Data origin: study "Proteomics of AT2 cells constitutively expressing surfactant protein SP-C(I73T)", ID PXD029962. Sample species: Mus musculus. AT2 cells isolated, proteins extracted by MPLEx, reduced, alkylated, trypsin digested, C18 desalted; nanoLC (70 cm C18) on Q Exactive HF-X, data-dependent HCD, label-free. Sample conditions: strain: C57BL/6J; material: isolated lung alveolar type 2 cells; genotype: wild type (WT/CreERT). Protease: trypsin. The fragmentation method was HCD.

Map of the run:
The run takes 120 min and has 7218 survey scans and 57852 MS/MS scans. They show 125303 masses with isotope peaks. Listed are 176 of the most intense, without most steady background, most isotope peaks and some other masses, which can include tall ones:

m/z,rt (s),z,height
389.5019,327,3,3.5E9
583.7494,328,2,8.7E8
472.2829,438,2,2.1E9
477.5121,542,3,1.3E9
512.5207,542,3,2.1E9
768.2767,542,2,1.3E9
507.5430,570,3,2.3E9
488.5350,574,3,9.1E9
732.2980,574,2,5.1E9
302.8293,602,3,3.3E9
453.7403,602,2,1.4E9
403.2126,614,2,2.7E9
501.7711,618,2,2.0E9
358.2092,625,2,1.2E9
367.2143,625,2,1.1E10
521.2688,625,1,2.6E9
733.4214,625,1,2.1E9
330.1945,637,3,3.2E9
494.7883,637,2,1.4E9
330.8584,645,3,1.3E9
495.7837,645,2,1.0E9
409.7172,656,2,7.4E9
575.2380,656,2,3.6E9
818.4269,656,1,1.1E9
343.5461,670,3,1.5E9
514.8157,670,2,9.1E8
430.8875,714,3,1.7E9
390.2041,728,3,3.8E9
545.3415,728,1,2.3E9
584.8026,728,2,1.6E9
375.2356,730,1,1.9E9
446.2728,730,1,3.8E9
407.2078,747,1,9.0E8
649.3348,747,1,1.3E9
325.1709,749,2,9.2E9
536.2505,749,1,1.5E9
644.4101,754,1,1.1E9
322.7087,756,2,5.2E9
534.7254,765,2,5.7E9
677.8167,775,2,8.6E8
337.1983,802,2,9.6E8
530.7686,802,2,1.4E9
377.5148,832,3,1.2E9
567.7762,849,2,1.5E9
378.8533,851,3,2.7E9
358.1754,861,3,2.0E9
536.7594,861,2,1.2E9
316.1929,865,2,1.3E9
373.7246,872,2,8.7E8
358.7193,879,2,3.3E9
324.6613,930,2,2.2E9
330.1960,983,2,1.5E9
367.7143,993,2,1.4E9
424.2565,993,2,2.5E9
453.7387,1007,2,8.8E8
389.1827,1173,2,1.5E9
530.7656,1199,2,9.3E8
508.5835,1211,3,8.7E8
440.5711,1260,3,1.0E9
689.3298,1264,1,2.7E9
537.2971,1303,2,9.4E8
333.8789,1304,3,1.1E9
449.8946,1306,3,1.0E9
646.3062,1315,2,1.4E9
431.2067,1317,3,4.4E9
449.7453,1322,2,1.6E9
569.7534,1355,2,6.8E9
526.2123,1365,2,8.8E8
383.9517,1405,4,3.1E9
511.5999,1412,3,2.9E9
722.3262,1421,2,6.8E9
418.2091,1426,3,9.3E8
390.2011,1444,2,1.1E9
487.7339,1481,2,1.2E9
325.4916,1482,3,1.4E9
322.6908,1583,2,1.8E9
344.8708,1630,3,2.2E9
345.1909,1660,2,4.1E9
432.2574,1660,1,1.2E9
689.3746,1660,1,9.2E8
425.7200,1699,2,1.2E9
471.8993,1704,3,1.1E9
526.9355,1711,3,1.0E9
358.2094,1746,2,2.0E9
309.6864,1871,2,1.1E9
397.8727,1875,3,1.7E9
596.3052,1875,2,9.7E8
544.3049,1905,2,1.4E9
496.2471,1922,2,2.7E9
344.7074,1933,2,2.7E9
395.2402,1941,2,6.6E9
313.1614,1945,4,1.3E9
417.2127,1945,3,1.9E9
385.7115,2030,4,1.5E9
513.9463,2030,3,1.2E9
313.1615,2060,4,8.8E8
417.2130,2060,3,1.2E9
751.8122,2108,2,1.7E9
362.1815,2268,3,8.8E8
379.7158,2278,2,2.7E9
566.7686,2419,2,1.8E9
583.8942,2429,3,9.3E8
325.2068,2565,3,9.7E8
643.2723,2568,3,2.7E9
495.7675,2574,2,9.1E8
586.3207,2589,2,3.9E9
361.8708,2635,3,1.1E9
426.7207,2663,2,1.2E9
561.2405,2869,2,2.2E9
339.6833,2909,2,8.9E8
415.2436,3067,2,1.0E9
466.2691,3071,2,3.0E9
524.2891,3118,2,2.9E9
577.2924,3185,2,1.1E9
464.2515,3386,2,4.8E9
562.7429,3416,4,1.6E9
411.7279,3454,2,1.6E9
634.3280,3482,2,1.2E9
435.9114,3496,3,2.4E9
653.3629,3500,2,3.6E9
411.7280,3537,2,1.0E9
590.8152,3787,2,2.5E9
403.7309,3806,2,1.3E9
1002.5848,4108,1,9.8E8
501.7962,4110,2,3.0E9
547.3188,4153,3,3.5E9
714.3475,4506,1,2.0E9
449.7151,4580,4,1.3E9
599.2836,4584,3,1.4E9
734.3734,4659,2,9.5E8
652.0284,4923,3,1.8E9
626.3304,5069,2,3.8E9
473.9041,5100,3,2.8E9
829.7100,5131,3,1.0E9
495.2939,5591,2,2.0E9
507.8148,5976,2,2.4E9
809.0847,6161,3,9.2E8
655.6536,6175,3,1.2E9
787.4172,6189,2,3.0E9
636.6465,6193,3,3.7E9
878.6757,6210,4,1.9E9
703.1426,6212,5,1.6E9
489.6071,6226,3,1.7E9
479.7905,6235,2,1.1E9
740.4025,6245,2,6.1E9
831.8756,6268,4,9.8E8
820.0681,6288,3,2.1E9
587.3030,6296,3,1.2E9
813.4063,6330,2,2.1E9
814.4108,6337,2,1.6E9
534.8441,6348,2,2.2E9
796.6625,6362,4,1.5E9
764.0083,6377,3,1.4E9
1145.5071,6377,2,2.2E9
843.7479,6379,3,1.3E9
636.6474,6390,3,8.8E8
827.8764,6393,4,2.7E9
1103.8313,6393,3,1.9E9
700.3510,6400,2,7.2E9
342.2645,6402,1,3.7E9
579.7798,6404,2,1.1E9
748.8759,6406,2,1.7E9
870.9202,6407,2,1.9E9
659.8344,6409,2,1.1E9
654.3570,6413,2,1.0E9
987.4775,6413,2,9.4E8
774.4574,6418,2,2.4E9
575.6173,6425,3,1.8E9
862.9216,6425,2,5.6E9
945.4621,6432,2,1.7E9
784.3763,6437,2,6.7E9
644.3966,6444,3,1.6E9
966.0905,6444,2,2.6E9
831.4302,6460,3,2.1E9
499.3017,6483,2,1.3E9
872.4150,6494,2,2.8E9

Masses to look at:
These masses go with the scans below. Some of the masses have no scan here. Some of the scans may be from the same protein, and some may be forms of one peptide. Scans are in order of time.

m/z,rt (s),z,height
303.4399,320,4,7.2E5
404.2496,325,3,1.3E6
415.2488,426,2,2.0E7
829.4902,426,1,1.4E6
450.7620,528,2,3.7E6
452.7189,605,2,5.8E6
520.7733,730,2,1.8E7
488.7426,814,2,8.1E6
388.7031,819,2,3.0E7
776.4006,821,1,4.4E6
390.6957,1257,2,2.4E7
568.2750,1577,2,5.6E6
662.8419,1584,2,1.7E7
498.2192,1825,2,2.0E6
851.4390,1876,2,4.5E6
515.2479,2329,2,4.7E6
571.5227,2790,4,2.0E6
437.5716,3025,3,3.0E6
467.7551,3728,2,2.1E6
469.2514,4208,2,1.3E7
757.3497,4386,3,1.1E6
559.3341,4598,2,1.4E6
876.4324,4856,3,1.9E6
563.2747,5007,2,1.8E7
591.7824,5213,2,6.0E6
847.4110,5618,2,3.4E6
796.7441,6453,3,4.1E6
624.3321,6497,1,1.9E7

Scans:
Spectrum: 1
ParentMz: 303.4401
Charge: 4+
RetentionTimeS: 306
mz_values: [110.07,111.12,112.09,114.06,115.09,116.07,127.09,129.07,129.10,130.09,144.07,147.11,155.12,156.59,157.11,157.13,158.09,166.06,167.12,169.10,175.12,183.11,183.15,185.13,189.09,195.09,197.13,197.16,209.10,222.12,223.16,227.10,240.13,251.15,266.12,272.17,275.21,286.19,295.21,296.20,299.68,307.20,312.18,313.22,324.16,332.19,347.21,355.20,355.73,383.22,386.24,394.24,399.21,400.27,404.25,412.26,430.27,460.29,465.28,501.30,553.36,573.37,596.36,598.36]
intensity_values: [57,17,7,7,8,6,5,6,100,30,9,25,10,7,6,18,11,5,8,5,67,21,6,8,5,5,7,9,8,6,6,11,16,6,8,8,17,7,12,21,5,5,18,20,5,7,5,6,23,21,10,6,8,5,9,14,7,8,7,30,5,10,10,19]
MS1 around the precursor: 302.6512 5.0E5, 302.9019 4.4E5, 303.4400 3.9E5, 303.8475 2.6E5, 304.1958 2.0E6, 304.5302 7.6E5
Likeliest peptide: KVTTAPGRKPR, confident, 99%
From: High mobility group protein HMG-I/HMG-Y (Hmga1, P17095)
Explained peaks:
112.09 imm R-NH3
157.11 y1-H2O
158.09 y1-NH3
175.12 y1
272.17 y2
299.68 b6++
307.20 y5++
347.21 y6-NH3++
355.73 y6++
400.27 y3
404.25 precursor+++
412.26 b4-H2O
430.27 b4
501.30 b5
596.36 y5-NH3
598.36 b6

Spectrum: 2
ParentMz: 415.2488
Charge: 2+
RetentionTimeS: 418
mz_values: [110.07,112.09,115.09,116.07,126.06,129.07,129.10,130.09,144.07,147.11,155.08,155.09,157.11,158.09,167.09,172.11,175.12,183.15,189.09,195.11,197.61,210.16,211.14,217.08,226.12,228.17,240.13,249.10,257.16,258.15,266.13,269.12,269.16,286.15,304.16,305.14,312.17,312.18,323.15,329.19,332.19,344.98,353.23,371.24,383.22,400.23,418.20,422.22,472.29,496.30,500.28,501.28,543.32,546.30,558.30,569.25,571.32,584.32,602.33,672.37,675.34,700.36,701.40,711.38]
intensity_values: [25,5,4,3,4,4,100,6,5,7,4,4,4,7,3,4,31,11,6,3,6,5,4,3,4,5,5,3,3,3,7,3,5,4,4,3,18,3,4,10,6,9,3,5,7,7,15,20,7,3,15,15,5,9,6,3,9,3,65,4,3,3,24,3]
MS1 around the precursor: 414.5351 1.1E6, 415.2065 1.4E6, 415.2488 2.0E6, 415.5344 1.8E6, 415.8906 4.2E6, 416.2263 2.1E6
Likeliest peptide: KVTTAPGR, confident, 99%
From: High mobility group protein HMG-I/HMG-Y (Hmga1, P17095)
Explained peaks:
112.09 imm R-NH3
157.11 y1-H2O
158.09 y1-NH3
175.12 y1
210.16 b2-H2O
211.14 b2-NH3
226.12 APG internal
228.17 b2
312.17 y3-NH3
329.19 y3
400.23 y4
501.28 y5
584.32 y6-H2O
602.33 y6
701.40 y7

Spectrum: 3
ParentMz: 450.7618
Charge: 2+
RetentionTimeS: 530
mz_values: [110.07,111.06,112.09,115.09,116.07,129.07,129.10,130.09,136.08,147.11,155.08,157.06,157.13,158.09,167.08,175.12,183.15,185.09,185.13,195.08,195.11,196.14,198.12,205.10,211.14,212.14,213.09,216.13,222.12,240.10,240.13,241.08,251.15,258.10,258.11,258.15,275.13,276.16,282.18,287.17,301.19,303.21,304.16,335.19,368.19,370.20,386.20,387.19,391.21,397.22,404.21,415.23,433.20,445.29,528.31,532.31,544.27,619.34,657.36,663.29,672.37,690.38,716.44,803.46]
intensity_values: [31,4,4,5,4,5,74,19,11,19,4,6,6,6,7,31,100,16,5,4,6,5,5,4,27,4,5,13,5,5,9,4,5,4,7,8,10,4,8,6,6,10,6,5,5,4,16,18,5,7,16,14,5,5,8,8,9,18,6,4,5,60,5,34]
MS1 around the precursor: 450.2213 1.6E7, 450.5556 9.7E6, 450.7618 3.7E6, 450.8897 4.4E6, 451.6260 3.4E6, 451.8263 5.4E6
Likeliest peptide: PLASKQEK, confident, 99%
From: High mobility group protein HMG-I/HMG-Y (Hmga1, P17095)
Explained peaks:
129.10 y1-H2O
130.09 y1-NH3
147.11 y1
157.13 LA-CO internal
183.15 a2
185.13 LA internal
198.12 SK-H2O internal
211.14 b2
216.13 SK internal
240.10 QE-H2O internal
258.11 QE internal
258.15 y2-H2O
276.16 y2
282.18 b3
287.17 ASK internal
386.20 y3-H2O
387.19 y3-NH3
404.21 y3
415.23 ASKQ internal
532.31 y4
619.34 y5
672.37 y6-H2O
690.38 y6
803.46 y7

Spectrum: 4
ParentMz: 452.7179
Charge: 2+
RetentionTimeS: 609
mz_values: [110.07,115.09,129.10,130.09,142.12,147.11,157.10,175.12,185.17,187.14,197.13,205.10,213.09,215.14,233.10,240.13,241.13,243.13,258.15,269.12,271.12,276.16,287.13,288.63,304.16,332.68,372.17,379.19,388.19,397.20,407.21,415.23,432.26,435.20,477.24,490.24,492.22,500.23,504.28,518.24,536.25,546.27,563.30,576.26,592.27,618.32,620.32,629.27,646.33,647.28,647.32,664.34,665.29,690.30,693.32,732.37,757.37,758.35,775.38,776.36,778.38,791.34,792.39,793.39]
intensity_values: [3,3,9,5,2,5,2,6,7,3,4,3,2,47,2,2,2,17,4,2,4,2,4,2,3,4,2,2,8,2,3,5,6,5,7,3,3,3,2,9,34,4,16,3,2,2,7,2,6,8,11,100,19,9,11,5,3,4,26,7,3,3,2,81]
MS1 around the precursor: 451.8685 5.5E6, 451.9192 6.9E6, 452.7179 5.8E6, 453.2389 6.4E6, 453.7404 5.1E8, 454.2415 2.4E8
Likeliest peptide: LTGGPGC(cam)SR, leaning, 65%
From: FH1/FH2 domain-containing protein 1 (Fhod1, Q6P9Q4), if the peptide is right
Explained peaks:
175.12 y1
187.14 a2
197.13 b2-H2O
215.14 b2
288.63 y5++
576.26 y5
690.30 y7
791.34 y8

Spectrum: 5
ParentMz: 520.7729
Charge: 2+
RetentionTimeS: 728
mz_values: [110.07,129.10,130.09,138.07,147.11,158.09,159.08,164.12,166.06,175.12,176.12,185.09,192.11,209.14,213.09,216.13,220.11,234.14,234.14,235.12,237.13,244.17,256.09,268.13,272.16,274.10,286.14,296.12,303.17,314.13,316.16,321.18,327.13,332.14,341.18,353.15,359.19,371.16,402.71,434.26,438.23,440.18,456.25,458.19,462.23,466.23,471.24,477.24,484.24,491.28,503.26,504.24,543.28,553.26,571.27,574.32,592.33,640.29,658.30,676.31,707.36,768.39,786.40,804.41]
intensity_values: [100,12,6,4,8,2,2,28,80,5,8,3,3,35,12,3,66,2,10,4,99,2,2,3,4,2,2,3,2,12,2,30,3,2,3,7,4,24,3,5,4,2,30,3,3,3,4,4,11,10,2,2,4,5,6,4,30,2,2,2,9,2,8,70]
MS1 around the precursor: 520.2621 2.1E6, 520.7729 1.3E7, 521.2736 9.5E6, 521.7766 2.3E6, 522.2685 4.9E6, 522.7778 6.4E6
Likeliest peptide: HVTEPKDSK, tentative, 40%
From: A kinase (PRKA) anchor protein 14 (Akap14, Q3V0I7), if the peptide is right
Explained peaks:
110.07 imm H
129.10 y1-H2O
130.09 y1-NH3
147.11 y1
209.14 a2
216.13 y2-H2O
234.14 y2
237.13 b2
341.18 PKD internal
402.71 y7++
456.25 TEPK internal
574.32 y5
786.40 y7-H2O
804.41 y7

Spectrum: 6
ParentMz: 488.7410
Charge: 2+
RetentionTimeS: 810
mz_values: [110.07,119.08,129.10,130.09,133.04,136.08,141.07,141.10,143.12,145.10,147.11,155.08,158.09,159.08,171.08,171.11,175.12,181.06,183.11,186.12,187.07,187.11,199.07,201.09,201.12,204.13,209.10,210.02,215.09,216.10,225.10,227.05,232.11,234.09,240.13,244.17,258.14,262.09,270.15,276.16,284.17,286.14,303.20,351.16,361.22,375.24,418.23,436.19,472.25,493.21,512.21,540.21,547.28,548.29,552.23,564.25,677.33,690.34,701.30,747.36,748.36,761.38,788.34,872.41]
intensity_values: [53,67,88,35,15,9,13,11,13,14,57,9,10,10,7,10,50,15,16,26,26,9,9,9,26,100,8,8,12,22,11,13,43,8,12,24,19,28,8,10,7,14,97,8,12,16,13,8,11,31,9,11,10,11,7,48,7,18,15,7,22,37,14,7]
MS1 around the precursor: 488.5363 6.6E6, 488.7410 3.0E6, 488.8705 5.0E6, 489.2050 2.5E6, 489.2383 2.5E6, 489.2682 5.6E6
Likeliest peptide: SQAAEDSLR, fairly confident, 90%
From: FH1/FH2 domain-containing protein 1 (Fhod1, Q6P9Q4)
Explained peaks:
158.09 y1-NH3
175.12 y1
199.07 b2-NH3
216.10 b2
375.24 y3
472.25 y4-H2O
690.34 y6
761.38 y7
872.41 y8-NH3
Probably mixed in: TC(cam)VADESHAGC(cam)EK (3+), giving y1 147.11, b2 262.09, y2 276.16, y3 436.19, y4 493.21, y5 564.25, y6 701.30, y7 788.34

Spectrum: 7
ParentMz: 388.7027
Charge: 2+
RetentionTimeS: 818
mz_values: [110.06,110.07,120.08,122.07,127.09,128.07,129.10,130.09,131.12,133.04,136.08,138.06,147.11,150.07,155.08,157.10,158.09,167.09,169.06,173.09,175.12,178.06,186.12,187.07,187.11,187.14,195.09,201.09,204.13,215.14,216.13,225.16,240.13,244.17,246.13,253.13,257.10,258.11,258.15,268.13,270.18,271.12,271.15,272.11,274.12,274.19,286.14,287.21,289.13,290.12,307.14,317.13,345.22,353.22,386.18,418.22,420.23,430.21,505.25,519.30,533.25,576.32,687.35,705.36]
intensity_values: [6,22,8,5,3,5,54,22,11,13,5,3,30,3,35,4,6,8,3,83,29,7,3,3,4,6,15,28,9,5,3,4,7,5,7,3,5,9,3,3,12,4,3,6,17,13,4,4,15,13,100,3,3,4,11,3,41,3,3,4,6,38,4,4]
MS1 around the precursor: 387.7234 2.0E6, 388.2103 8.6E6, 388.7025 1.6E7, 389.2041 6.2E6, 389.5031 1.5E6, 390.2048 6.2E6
Likeliest peptide: AEGVIC(cam)K, confident, 99%
From: Retinol-binding protein 1 (Rbp1, Q00915)
Explained peaks:
129.10 y1-H2O
130.09 y1-NH3
133.04 imm C(cam)
147.11 y1
157.10 GV internal
169.06 EG-H2O internal
173.09 a2
187.07 EG internal
201.09 b2
246.13 IC(cam)-CO internal
258.11 b3
268.13 EGV-H2O internal
270.18 GVI internal
274.12 IC(cam) internal
286.14 EGV internal
289.13 y2-H2O
290.12 y2-NH3
307.14 y2
420.23 y3
430.21 GVIC(cam) internal
519.30 y4
576.32 y5
687.35 y6-H2O
705.36 y6

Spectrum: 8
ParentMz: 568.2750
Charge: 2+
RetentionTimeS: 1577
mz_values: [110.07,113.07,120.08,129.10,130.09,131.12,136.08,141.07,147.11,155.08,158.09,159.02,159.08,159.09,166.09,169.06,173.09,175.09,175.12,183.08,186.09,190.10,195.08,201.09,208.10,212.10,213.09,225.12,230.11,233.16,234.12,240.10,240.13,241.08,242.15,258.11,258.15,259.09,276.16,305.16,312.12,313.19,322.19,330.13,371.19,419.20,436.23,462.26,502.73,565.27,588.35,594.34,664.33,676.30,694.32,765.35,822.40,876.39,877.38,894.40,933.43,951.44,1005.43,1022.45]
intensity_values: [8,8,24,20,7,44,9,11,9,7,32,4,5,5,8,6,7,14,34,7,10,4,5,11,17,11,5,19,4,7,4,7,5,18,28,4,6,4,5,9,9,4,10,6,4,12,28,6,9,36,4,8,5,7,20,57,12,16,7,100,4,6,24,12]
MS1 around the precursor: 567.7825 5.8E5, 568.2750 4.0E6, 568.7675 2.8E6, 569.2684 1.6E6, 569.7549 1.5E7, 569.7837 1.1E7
Likeliest peptide: IQEAEENFR, confident, 99%
From: Tetratricopeptide repeat protein 39A (Ttc39a, A2ACP1)
Explained peaks:
120.08 imm F
158.09 y1-NH3
173.09 EA-CO internal
175.12 y1
183.08 EA-H2O internal
201.09 EA internal
225.12 b2-NH3
230.11 QE-CO internal
240.10 QE-H2O internal
241.08 EE-H2O internal
242.15 b2
258.11 QE internal
259.09 EE internal
305.16 y2-NH3
312.12 EAE-H2O internal
322.19 y2
330.13 EAE internal
371.19 b3
419.20 y3-NH3
436.23 y3
502.73 y8-H2O++
565.27 y4
676.30 y5-H2O
694.32 y5
765.35 y6
876.39 y7-H2O
894.40 y7
1005.43 y8-NH3
1022.45 y8

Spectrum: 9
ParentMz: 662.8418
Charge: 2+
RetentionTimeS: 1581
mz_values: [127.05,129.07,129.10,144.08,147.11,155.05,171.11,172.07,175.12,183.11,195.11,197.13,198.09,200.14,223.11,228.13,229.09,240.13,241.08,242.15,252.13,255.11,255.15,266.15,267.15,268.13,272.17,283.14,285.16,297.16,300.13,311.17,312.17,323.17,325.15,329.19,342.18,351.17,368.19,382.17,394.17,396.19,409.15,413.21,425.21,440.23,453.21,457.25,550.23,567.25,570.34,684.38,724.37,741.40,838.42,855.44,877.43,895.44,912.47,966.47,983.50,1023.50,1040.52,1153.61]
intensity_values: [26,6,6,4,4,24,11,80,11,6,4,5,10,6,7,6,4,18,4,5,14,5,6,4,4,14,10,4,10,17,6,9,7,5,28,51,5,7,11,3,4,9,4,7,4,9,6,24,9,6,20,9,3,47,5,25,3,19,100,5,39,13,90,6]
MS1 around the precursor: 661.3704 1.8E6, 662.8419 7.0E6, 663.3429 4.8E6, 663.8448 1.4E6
Likeliest peptide: GNLGAGNGNLQGPR, confident, 99%
From: Matrin-3 (Matr3, Q8K310)
Explained peaks:
129.07 GA internal
144.08 a2
155.05 b2-NH3
171.11 LG internal
172.07 b2
175.12 y1
200.14 NL-CO internal
228.13 NL internal
229.09 GNG internal
242.15 LQ internal
255.15 y2-NH3
267.15 b3-H2O
268.13 b3-NH3
272.17 y2
283.14 QGP internal
285.16 b3
300.13 GAGN internal
312.17 y3-NH3
325.15 b4-NH3
329.19 y3
342.18 b4
396.19 b5-NH3
413.21 b5
440.23 y4-NH3
453.21 b6-NH3
457.25 y4
567.25 b7-NH3
570.34 y5
684.38 y6
724.37 y7-NH3
741.40 y7
838.42 y8-NH3
855.44 y8
895.44 y9-NH3
912.47 y9
966.47 y10-NH3
983.50 y10
1023.50 y11-NH3
1040.52 y11
1153.61 y12

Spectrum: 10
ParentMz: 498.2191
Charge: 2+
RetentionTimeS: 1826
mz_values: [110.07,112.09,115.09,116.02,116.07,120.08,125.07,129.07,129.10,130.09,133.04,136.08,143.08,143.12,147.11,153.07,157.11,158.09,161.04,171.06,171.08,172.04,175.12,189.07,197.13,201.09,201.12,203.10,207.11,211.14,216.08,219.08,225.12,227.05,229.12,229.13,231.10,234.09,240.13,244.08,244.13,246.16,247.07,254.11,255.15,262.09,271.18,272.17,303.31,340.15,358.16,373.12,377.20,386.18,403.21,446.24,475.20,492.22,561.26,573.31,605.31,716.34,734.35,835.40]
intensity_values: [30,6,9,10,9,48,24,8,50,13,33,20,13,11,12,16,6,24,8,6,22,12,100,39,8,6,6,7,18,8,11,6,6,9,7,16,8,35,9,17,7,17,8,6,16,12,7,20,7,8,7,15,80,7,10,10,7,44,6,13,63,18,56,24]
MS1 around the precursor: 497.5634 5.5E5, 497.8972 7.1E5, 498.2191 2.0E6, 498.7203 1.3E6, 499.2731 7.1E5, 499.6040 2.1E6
Likeliest peptide: C(cam)TELDMAR, confident, 99%
From: Integrin alpha-9 (Itga9, B8JK39)
Explained peaks:
112.09 imm R-NH3
133.04 a1
157.11 y1-H2O
158.09 y1-NH3
175.12 y1
201.12 LD-CO internal
203.10 TE-CO internal
219.08 DM-CO internal
229.12 LD internal
229.13 y2-NH3
231.10 TE internal
234.09 a2
244.08 b2-H2O
246.16 y2
247.07 DM internal
262.09 b2
340.15 ELD-H2O internal
358.16 ELD internal
373.12 b3-H2O
377.20 y3
475.20 y4-NH3
492.22 y4
605.31 y5
716.34 y6-H2O
734.35 y6
835.40 y7

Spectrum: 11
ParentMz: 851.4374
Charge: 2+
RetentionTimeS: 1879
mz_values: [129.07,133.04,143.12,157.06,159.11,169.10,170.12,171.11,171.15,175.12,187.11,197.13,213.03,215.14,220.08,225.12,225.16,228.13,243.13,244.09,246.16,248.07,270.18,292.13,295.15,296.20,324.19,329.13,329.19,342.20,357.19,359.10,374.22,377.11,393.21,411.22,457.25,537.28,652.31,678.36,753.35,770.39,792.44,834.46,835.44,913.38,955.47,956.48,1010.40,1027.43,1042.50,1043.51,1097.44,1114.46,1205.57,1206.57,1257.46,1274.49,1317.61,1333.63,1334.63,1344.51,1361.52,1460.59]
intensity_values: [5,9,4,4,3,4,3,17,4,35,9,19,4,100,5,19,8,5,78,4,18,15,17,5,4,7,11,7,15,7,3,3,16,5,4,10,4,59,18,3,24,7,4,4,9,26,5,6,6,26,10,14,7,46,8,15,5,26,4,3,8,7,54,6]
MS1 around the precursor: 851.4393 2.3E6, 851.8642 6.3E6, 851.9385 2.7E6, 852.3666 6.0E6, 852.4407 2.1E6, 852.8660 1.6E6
Likeliest peptide: VAVVQYSGQGQQQPGR, confident, 99%
From: Collagen alpha-1(VI) chain (Col6a1, Q04857)
Explained peaks:
143.12 a2
171.11 b2
175.12 y1
270.18 b3
329.19 y3
457.25 y4
770.39 y7
955.47 y9
1042.50 y10
1205.57 y11
1333.63 y12

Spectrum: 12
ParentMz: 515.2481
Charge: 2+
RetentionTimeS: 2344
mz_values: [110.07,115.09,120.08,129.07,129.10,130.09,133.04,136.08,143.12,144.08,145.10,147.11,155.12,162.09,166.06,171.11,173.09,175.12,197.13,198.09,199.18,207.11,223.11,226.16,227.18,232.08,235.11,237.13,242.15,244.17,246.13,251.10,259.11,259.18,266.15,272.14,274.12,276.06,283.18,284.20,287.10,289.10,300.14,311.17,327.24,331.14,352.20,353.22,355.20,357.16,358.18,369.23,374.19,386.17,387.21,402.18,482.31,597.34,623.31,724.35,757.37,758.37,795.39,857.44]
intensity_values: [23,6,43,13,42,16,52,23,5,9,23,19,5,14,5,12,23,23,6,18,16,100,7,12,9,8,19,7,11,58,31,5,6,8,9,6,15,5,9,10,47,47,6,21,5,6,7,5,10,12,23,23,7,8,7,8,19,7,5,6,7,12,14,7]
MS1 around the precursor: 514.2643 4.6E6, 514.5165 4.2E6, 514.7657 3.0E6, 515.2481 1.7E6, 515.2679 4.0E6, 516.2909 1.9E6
Likeliest peptide: SFATSYEPK, confident, 99%
From: Amino acid transporter (Slc1a5, Q5U647)
Explained peaks:
120.08 imm F
129.10 y1-H2O
130.09 y1-NH3
136.08 imm Y
147.11 y1
207.11 a2
226.16 y2-H2O
235.11 b2
244.17 y2
355.20 y3-H2O
623.31 y5
724.35 y6
795.39 y7
Probably mixed in: TAVC(cam)DIPPR (2+), giving b2 173.09, y1 175.12, y3 369.23, y4 482.31, y5 597.34, y6 757.37

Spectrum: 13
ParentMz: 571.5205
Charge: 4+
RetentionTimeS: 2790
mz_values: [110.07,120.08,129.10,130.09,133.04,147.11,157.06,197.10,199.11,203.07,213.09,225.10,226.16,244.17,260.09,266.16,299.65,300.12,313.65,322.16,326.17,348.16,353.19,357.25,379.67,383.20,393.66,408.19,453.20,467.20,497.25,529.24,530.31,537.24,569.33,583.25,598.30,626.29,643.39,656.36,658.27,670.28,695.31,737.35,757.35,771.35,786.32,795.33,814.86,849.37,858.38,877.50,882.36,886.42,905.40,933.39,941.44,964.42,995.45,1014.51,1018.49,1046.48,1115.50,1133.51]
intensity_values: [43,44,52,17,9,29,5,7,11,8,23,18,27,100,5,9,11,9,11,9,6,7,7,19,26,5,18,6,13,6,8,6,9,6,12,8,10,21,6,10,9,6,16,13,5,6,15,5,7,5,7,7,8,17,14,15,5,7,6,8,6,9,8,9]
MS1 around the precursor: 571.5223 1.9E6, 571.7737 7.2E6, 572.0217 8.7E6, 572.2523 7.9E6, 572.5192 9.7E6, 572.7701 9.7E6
Likeliest peptide: no peptide assigned

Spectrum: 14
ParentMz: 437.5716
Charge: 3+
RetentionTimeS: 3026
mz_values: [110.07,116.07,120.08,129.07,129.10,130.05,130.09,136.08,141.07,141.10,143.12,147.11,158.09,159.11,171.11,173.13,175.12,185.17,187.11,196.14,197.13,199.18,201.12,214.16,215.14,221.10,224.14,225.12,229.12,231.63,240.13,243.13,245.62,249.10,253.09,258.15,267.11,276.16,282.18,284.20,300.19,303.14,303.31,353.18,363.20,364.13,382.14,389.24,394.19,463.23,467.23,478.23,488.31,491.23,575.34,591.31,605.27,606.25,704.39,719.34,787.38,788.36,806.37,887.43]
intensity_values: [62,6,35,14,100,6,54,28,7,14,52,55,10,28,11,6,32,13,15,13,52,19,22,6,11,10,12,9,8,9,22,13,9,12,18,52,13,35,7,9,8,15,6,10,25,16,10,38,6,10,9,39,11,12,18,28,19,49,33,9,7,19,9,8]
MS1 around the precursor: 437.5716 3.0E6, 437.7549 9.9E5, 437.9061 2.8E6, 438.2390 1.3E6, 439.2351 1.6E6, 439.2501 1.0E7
Likeliest peptide: QLEHDISVIEK, confident, 99%
From: Enkurin (Enkur, Q6SP97)
Explained peaks:
110.07 imm H
129.10 y1-H2O
130.09 y1-NH3
147.11 y1
214.16 a2
224.14 b2-H2O
225.12 b2-NH3
245.62 b4-H2O++
258.15 y2-H2O
276.16 y2
282.18 ISV-H2O internal
300.19 ISV internal
303.14 b5-H2O++
353.18 b3-H2O
364.13 EHD-H2O internal
382.14 EHD internal
389.24 y3
488.31 y4
491.23 b4-NH3
575.34 y5
605.27 b5-H2O
606.25 b5-NH3
719.34 b6-NH3
806.37 b7-NH3

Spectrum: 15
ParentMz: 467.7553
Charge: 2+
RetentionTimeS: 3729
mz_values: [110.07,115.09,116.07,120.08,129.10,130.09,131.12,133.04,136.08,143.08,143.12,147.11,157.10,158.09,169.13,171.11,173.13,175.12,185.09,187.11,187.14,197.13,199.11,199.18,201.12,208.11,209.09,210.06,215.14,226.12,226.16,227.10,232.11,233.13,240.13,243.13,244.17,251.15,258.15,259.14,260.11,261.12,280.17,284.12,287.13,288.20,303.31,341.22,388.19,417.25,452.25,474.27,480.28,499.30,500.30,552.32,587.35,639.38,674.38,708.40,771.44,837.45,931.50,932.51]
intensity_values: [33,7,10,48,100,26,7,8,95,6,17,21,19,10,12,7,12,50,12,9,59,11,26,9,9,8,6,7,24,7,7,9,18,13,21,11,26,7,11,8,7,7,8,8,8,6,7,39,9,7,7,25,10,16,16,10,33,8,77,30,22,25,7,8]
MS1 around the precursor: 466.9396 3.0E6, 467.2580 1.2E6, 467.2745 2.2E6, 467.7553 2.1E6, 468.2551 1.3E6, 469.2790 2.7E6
Likeliest peptide: YPSLGLER, confident, 99%
From: Heterochromatin protein 1-binding protein 3 (Hp1bp3, Q3TEA8)
Explained peaks:
136.08 imm Y
158.09 y1-NH3
175.12 y1
233.13 a2
240.13 SLG-H2O internal
258.15 SLG internal
261.12 b2
287.13 y2-NH3
417.25 y3
474.27 y4
587.35 y5
674.38 y6
771.44 y7

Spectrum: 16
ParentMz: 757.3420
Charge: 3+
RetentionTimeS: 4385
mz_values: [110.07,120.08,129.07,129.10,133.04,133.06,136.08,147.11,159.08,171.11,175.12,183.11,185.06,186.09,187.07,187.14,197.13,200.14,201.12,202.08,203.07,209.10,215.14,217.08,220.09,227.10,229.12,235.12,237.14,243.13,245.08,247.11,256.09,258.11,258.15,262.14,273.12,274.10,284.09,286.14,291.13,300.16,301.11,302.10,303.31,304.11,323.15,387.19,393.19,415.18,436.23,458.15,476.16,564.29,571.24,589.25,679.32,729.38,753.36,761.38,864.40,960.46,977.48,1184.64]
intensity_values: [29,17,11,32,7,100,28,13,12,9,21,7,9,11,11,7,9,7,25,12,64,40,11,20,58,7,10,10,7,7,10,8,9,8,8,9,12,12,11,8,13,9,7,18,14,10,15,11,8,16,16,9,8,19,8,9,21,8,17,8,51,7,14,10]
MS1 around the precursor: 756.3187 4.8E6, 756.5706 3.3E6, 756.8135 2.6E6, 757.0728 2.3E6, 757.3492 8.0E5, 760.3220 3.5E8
Likeliest peptide: AHNLQDGQLSDTGDLGEDIASN, fairly confident, 90%
From: Kinesin-like protein KIF21A (Kif21a, Q9QXL2)
Explained peaks:
110.07 imm H
133.06 y1
159.08 TG internal
171.11 LG internal
183.11 LS-H2O internal
186.09 GQ internal
187.07 GE internal
201.12 LS internal
202.08 y2-H2O
203.07 y2-NH3
209.10 b2
217.08 DT internal
220.09 y2
229.12 DL internal
245.08 ED internal
273.12 y3-H2O
274.10 y3-NH3
284.09 GED-H2O internal
286.14 GDL internal
291.13 y3
300.16 LGE internal
301.11 QDG internal
302.10 GED internal
304.11 SDT internal
323.15 b3
387.19 y4-NH3
415.18 DLGE internal
436.23 b4
564.29 b5
679.32 b6
864.40 b8
960.46 b9-NH3
977.48 b9

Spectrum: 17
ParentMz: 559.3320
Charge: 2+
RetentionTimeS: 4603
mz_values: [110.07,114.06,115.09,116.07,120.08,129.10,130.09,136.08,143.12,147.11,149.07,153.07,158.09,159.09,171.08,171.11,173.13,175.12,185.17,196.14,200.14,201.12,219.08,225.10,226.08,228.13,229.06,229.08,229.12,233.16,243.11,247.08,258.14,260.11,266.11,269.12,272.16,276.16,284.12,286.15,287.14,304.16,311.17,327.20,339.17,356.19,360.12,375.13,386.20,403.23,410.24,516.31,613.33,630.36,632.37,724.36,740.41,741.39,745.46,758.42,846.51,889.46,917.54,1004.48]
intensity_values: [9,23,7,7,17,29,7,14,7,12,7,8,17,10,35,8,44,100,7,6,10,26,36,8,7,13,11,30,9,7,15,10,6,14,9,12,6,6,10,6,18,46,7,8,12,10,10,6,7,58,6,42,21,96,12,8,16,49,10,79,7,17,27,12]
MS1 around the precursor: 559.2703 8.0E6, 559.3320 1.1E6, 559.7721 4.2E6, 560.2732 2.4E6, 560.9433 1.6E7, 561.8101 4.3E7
Likeliest peptide: TVATLSVLGTR, confident, 99%
From: Protein unc-45 homolog A (Unc45a, Q99KD5)
Explained peaks:
158.09 y1-NH3
173.13 a2
175.12 y1
201.12 b2
272.16 b3
632.37 y6
745.46 y7
846.51 y8
917.54 y9

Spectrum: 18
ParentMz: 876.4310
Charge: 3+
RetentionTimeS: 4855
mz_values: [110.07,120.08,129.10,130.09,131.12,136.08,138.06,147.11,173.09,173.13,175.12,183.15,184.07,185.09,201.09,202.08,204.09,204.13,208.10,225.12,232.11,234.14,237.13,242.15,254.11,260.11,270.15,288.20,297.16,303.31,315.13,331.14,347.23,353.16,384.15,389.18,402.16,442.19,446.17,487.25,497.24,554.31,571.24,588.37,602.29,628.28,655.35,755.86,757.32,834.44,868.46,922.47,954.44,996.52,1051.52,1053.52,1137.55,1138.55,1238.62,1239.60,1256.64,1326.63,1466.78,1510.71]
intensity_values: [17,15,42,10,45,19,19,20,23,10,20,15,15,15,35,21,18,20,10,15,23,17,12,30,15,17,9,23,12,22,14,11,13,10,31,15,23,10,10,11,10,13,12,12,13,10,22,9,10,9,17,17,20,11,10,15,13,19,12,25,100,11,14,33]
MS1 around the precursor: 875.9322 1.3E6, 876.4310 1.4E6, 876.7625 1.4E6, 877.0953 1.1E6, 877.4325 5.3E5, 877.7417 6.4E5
Likeliest peptide: AENSIC(cam)VADSNPLPYQNVTNHVGK, fairly confident, 90%
From: Wings apart-like protein homolog (Wapl, Q65Z40)
Explained peaks:
110.07 imm H
129.10 y1-H2O
130.09 y1-NH3
136.08 imm Y
147.11 y1
173.09 a2
201.09 b2
204.13 y2
315.13 b3
331.14 C(cam)VA internal
353.16 TNH internal
384.15 b4-H2O
389.18 PYQ internal
402.16 b4
446.17 C(cam)VAD internal
497.24 b5-H2O
554.31 y5
602.29 PYQNV internal
655.35 y6
757.32 b7-NH3
868.46 y8
996.52 y9
1238.62 y11-H2O
1239.60 y11-NH3
1256.64 y11
1466.78 y13

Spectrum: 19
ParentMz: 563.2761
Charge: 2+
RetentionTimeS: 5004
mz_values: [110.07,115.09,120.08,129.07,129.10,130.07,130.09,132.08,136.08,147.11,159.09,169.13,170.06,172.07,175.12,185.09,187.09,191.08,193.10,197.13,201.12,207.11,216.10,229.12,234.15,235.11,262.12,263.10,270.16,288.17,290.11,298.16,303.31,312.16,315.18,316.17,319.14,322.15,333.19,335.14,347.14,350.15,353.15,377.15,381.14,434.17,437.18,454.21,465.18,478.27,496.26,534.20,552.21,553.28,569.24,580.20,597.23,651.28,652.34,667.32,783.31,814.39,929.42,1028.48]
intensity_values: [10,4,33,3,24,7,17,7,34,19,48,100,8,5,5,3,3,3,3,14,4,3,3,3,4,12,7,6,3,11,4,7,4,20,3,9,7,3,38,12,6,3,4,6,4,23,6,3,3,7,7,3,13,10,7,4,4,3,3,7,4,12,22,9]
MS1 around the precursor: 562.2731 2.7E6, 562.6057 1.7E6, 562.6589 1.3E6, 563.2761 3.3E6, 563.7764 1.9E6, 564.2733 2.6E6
Likeliest peptide: PVDFNGYWK, confident, 99%
From: Retinol-binding protein 1 (Rbp1, Q00915)
Explained peaks:
120.08 imm F
129.10 y1-H2O
130.09 y1-NH3
136.08 imm Y
147.11 y1
159.09 imm W
169.13 a2
172.07 NG internal
197.13 b2
235.11 DF-CO internal
262.12 FN internal
263.10 DF internal
312.16 b3
315.18 y2-H2O
316.17 y2-NH3
319.14 FNG internal
322.15 YW-CO internal
333.19 y2
335.14 NGY internal
350.15 YW internal
377.15 DFN internal
434.17 DFNG internal
496.26 y3
553.28 y4
667.32 y5
814.39 y6
929.42 y7
1028.48 y8

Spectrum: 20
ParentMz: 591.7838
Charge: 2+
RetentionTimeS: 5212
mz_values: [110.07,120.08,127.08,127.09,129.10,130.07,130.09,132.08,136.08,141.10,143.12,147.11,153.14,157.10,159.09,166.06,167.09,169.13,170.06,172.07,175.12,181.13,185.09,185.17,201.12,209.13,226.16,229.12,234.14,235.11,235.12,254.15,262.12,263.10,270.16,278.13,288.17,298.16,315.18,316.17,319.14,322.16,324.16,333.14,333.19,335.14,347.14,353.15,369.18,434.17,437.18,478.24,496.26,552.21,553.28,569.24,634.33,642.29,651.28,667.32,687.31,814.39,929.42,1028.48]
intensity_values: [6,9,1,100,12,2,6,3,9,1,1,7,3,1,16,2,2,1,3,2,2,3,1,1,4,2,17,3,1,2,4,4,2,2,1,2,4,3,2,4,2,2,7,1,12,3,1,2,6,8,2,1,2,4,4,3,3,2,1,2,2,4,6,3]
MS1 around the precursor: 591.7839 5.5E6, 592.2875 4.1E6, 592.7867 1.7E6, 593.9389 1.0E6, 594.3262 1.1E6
Against scan 19, the neutral mass is about 57.02 Da heavier. The peaks in common include scan 19's y1, y2, y3, y4, y5, y6, y7 and y8. Shifted by that mass: scan 19's b2 to 254.15, b3 to 369.18.
Likeliest peptide: (cam)-PVDFNGYWK, fairly confident, 90%
From: Retinol-binding protein 1 (Rbp1, Q00915)
Explained peaks:
120.08 imm F
127.09 a1
129.10 y1-H2O
130.09 y1-NH3
136.08 imm Y
147.11 y1
159.09 imm W
172.07 NG internal
226.16 a2
235.11 DF-CO internal
254.15 b2
262.12 FN internal
263.10 DF internal
315.18 y2-H2O
316.17 y2-NH3
319.14 FNG internal
333.19 y2
335.14 NGY internal
369.18 b3
434.17 DFNG internal
478.24 y3-H2O
496.26 y3
553.28 y4
667.32 y5
687.31 b6
814.39 y6
929.42 y7
1028.48 y8

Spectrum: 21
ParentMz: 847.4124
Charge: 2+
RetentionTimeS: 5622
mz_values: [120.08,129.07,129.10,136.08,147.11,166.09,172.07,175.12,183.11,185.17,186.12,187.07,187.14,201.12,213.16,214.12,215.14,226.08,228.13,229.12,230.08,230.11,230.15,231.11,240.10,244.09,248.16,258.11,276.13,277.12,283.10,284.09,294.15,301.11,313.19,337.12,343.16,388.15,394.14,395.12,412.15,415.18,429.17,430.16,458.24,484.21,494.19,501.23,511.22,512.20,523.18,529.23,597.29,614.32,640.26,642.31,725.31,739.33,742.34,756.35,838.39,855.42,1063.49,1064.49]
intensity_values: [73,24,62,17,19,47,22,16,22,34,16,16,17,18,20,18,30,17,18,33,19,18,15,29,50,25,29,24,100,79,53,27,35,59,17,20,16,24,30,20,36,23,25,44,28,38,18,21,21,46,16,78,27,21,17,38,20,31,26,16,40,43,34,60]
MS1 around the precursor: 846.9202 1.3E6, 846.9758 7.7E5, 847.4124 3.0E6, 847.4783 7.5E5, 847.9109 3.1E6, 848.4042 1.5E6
Likeliest peptide: LTITSN(deam)PEMTFPGER, doubtful, 30%
From: Protein unc-45 homolog A (Unc45a, Q99KD5), if the peptide is right
Explained peaks:
120.08 imm F
175.12 y1
187.14 a2
215.14 b2
458.24 y4
838.39 precursor-H2O++
1063.49 y9

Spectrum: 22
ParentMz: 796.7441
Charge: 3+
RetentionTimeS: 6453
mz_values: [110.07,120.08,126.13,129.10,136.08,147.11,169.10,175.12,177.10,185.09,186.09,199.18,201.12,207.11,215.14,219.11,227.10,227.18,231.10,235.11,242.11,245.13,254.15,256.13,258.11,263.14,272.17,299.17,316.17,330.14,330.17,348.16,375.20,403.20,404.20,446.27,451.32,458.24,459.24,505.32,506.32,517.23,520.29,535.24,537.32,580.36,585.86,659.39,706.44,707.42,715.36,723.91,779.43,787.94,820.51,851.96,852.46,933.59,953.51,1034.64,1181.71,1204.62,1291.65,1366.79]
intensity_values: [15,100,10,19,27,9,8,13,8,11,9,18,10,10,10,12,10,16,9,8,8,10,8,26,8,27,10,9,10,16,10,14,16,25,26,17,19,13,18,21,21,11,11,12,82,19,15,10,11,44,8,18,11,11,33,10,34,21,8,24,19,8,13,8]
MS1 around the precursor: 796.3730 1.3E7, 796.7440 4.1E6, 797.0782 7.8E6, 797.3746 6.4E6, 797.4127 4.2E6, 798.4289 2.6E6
Likeliest peptide: (ac)-ASFVTEVLAHSGSLEKEDLGTR, tentative, 60%
From: Centromere/kinetochore protein zw10 homolog (Zw10, O54692), if the peptide is right
Explained peaks:
110.07 imm H
120.08 imm F
175.12 y1
330.14 b3-H2O
348.16 b3
446.27 y4
1204.62 y11
1291.65 y12

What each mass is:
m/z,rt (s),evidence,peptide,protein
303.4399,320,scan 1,KVTTAPGRKPR,Hmga1
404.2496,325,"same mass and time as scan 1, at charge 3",KVTTAPGRKPR,Hmga1
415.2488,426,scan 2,KVTTAPGR,Hmga1
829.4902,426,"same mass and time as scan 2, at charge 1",KVTTAPGR,Hmga1
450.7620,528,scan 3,PLASKQEK,Hmga1
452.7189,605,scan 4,LTGGPGC(cam)SR (uncertain),"Fhod1, if the peptide is right"
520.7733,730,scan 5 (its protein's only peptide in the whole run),HVTEPKDSK (only a guess),"Akap14, if the peptide is right (rests on one peptide)"
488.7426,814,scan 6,SQAAEDSLR,Fhod1
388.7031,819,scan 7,AEGVIC(cam)K,Rbp1
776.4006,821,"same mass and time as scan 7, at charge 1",AEGVIC(cam)K,Rbp1
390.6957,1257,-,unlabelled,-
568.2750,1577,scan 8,IQEAEENFR,Ttc39a
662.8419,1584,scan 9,GNLGAGNGNLQGPR,Matr3
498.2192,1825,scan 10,C(cam)TELDMAR,Itga9
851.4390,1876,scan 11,VAVVQYSGQGQQQPGR,Col6a1
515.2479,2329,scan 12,SFATSYEPK,Slc1a5
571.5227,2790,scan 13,unlabelled,-
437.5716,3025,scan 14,QLEHDISVIEK,Enkur
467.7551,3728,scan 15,YPSLGLER,Hp1bp3
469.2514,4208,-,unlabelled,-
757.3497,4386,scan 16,AHNLQDGQLSDTGDLGEDIASN,Kif21a
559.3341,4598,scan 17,TVATLSVLGTR,Unc45a
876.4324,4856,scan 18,AENSIC(cam)VADSNPLPYQNVTNHVGK,Wapl
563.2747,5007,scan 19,PVDFNGYWK,Rbp1
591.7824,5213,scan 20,(cam)-PVDFNGYWK,Rbp1
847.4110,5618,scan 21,LTITSN(deam)PEMTFPGER (only a guess),"Unc45a, if the peptide is right"
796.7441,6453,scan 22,(ac)-ASFVTEVLAHSGSLEKEDLGTR (uncertain),"Zw10, if the peptide is right"
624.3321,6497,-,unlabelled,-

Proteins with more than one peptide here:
- Scans 1, 2 and 3: 3 peptides of High mobility group protein HMG-I/HMG-Y (Hmga1, P17095). These scans cover residues 11-18 and 74-84 of its 107 residues.
- Scans 7, 19 and 20: 2 peptides of Retinol-binding protein 1 (Rbp1, Q00915). These scans cover residues 2-10 and 122-128 of its 135 residues.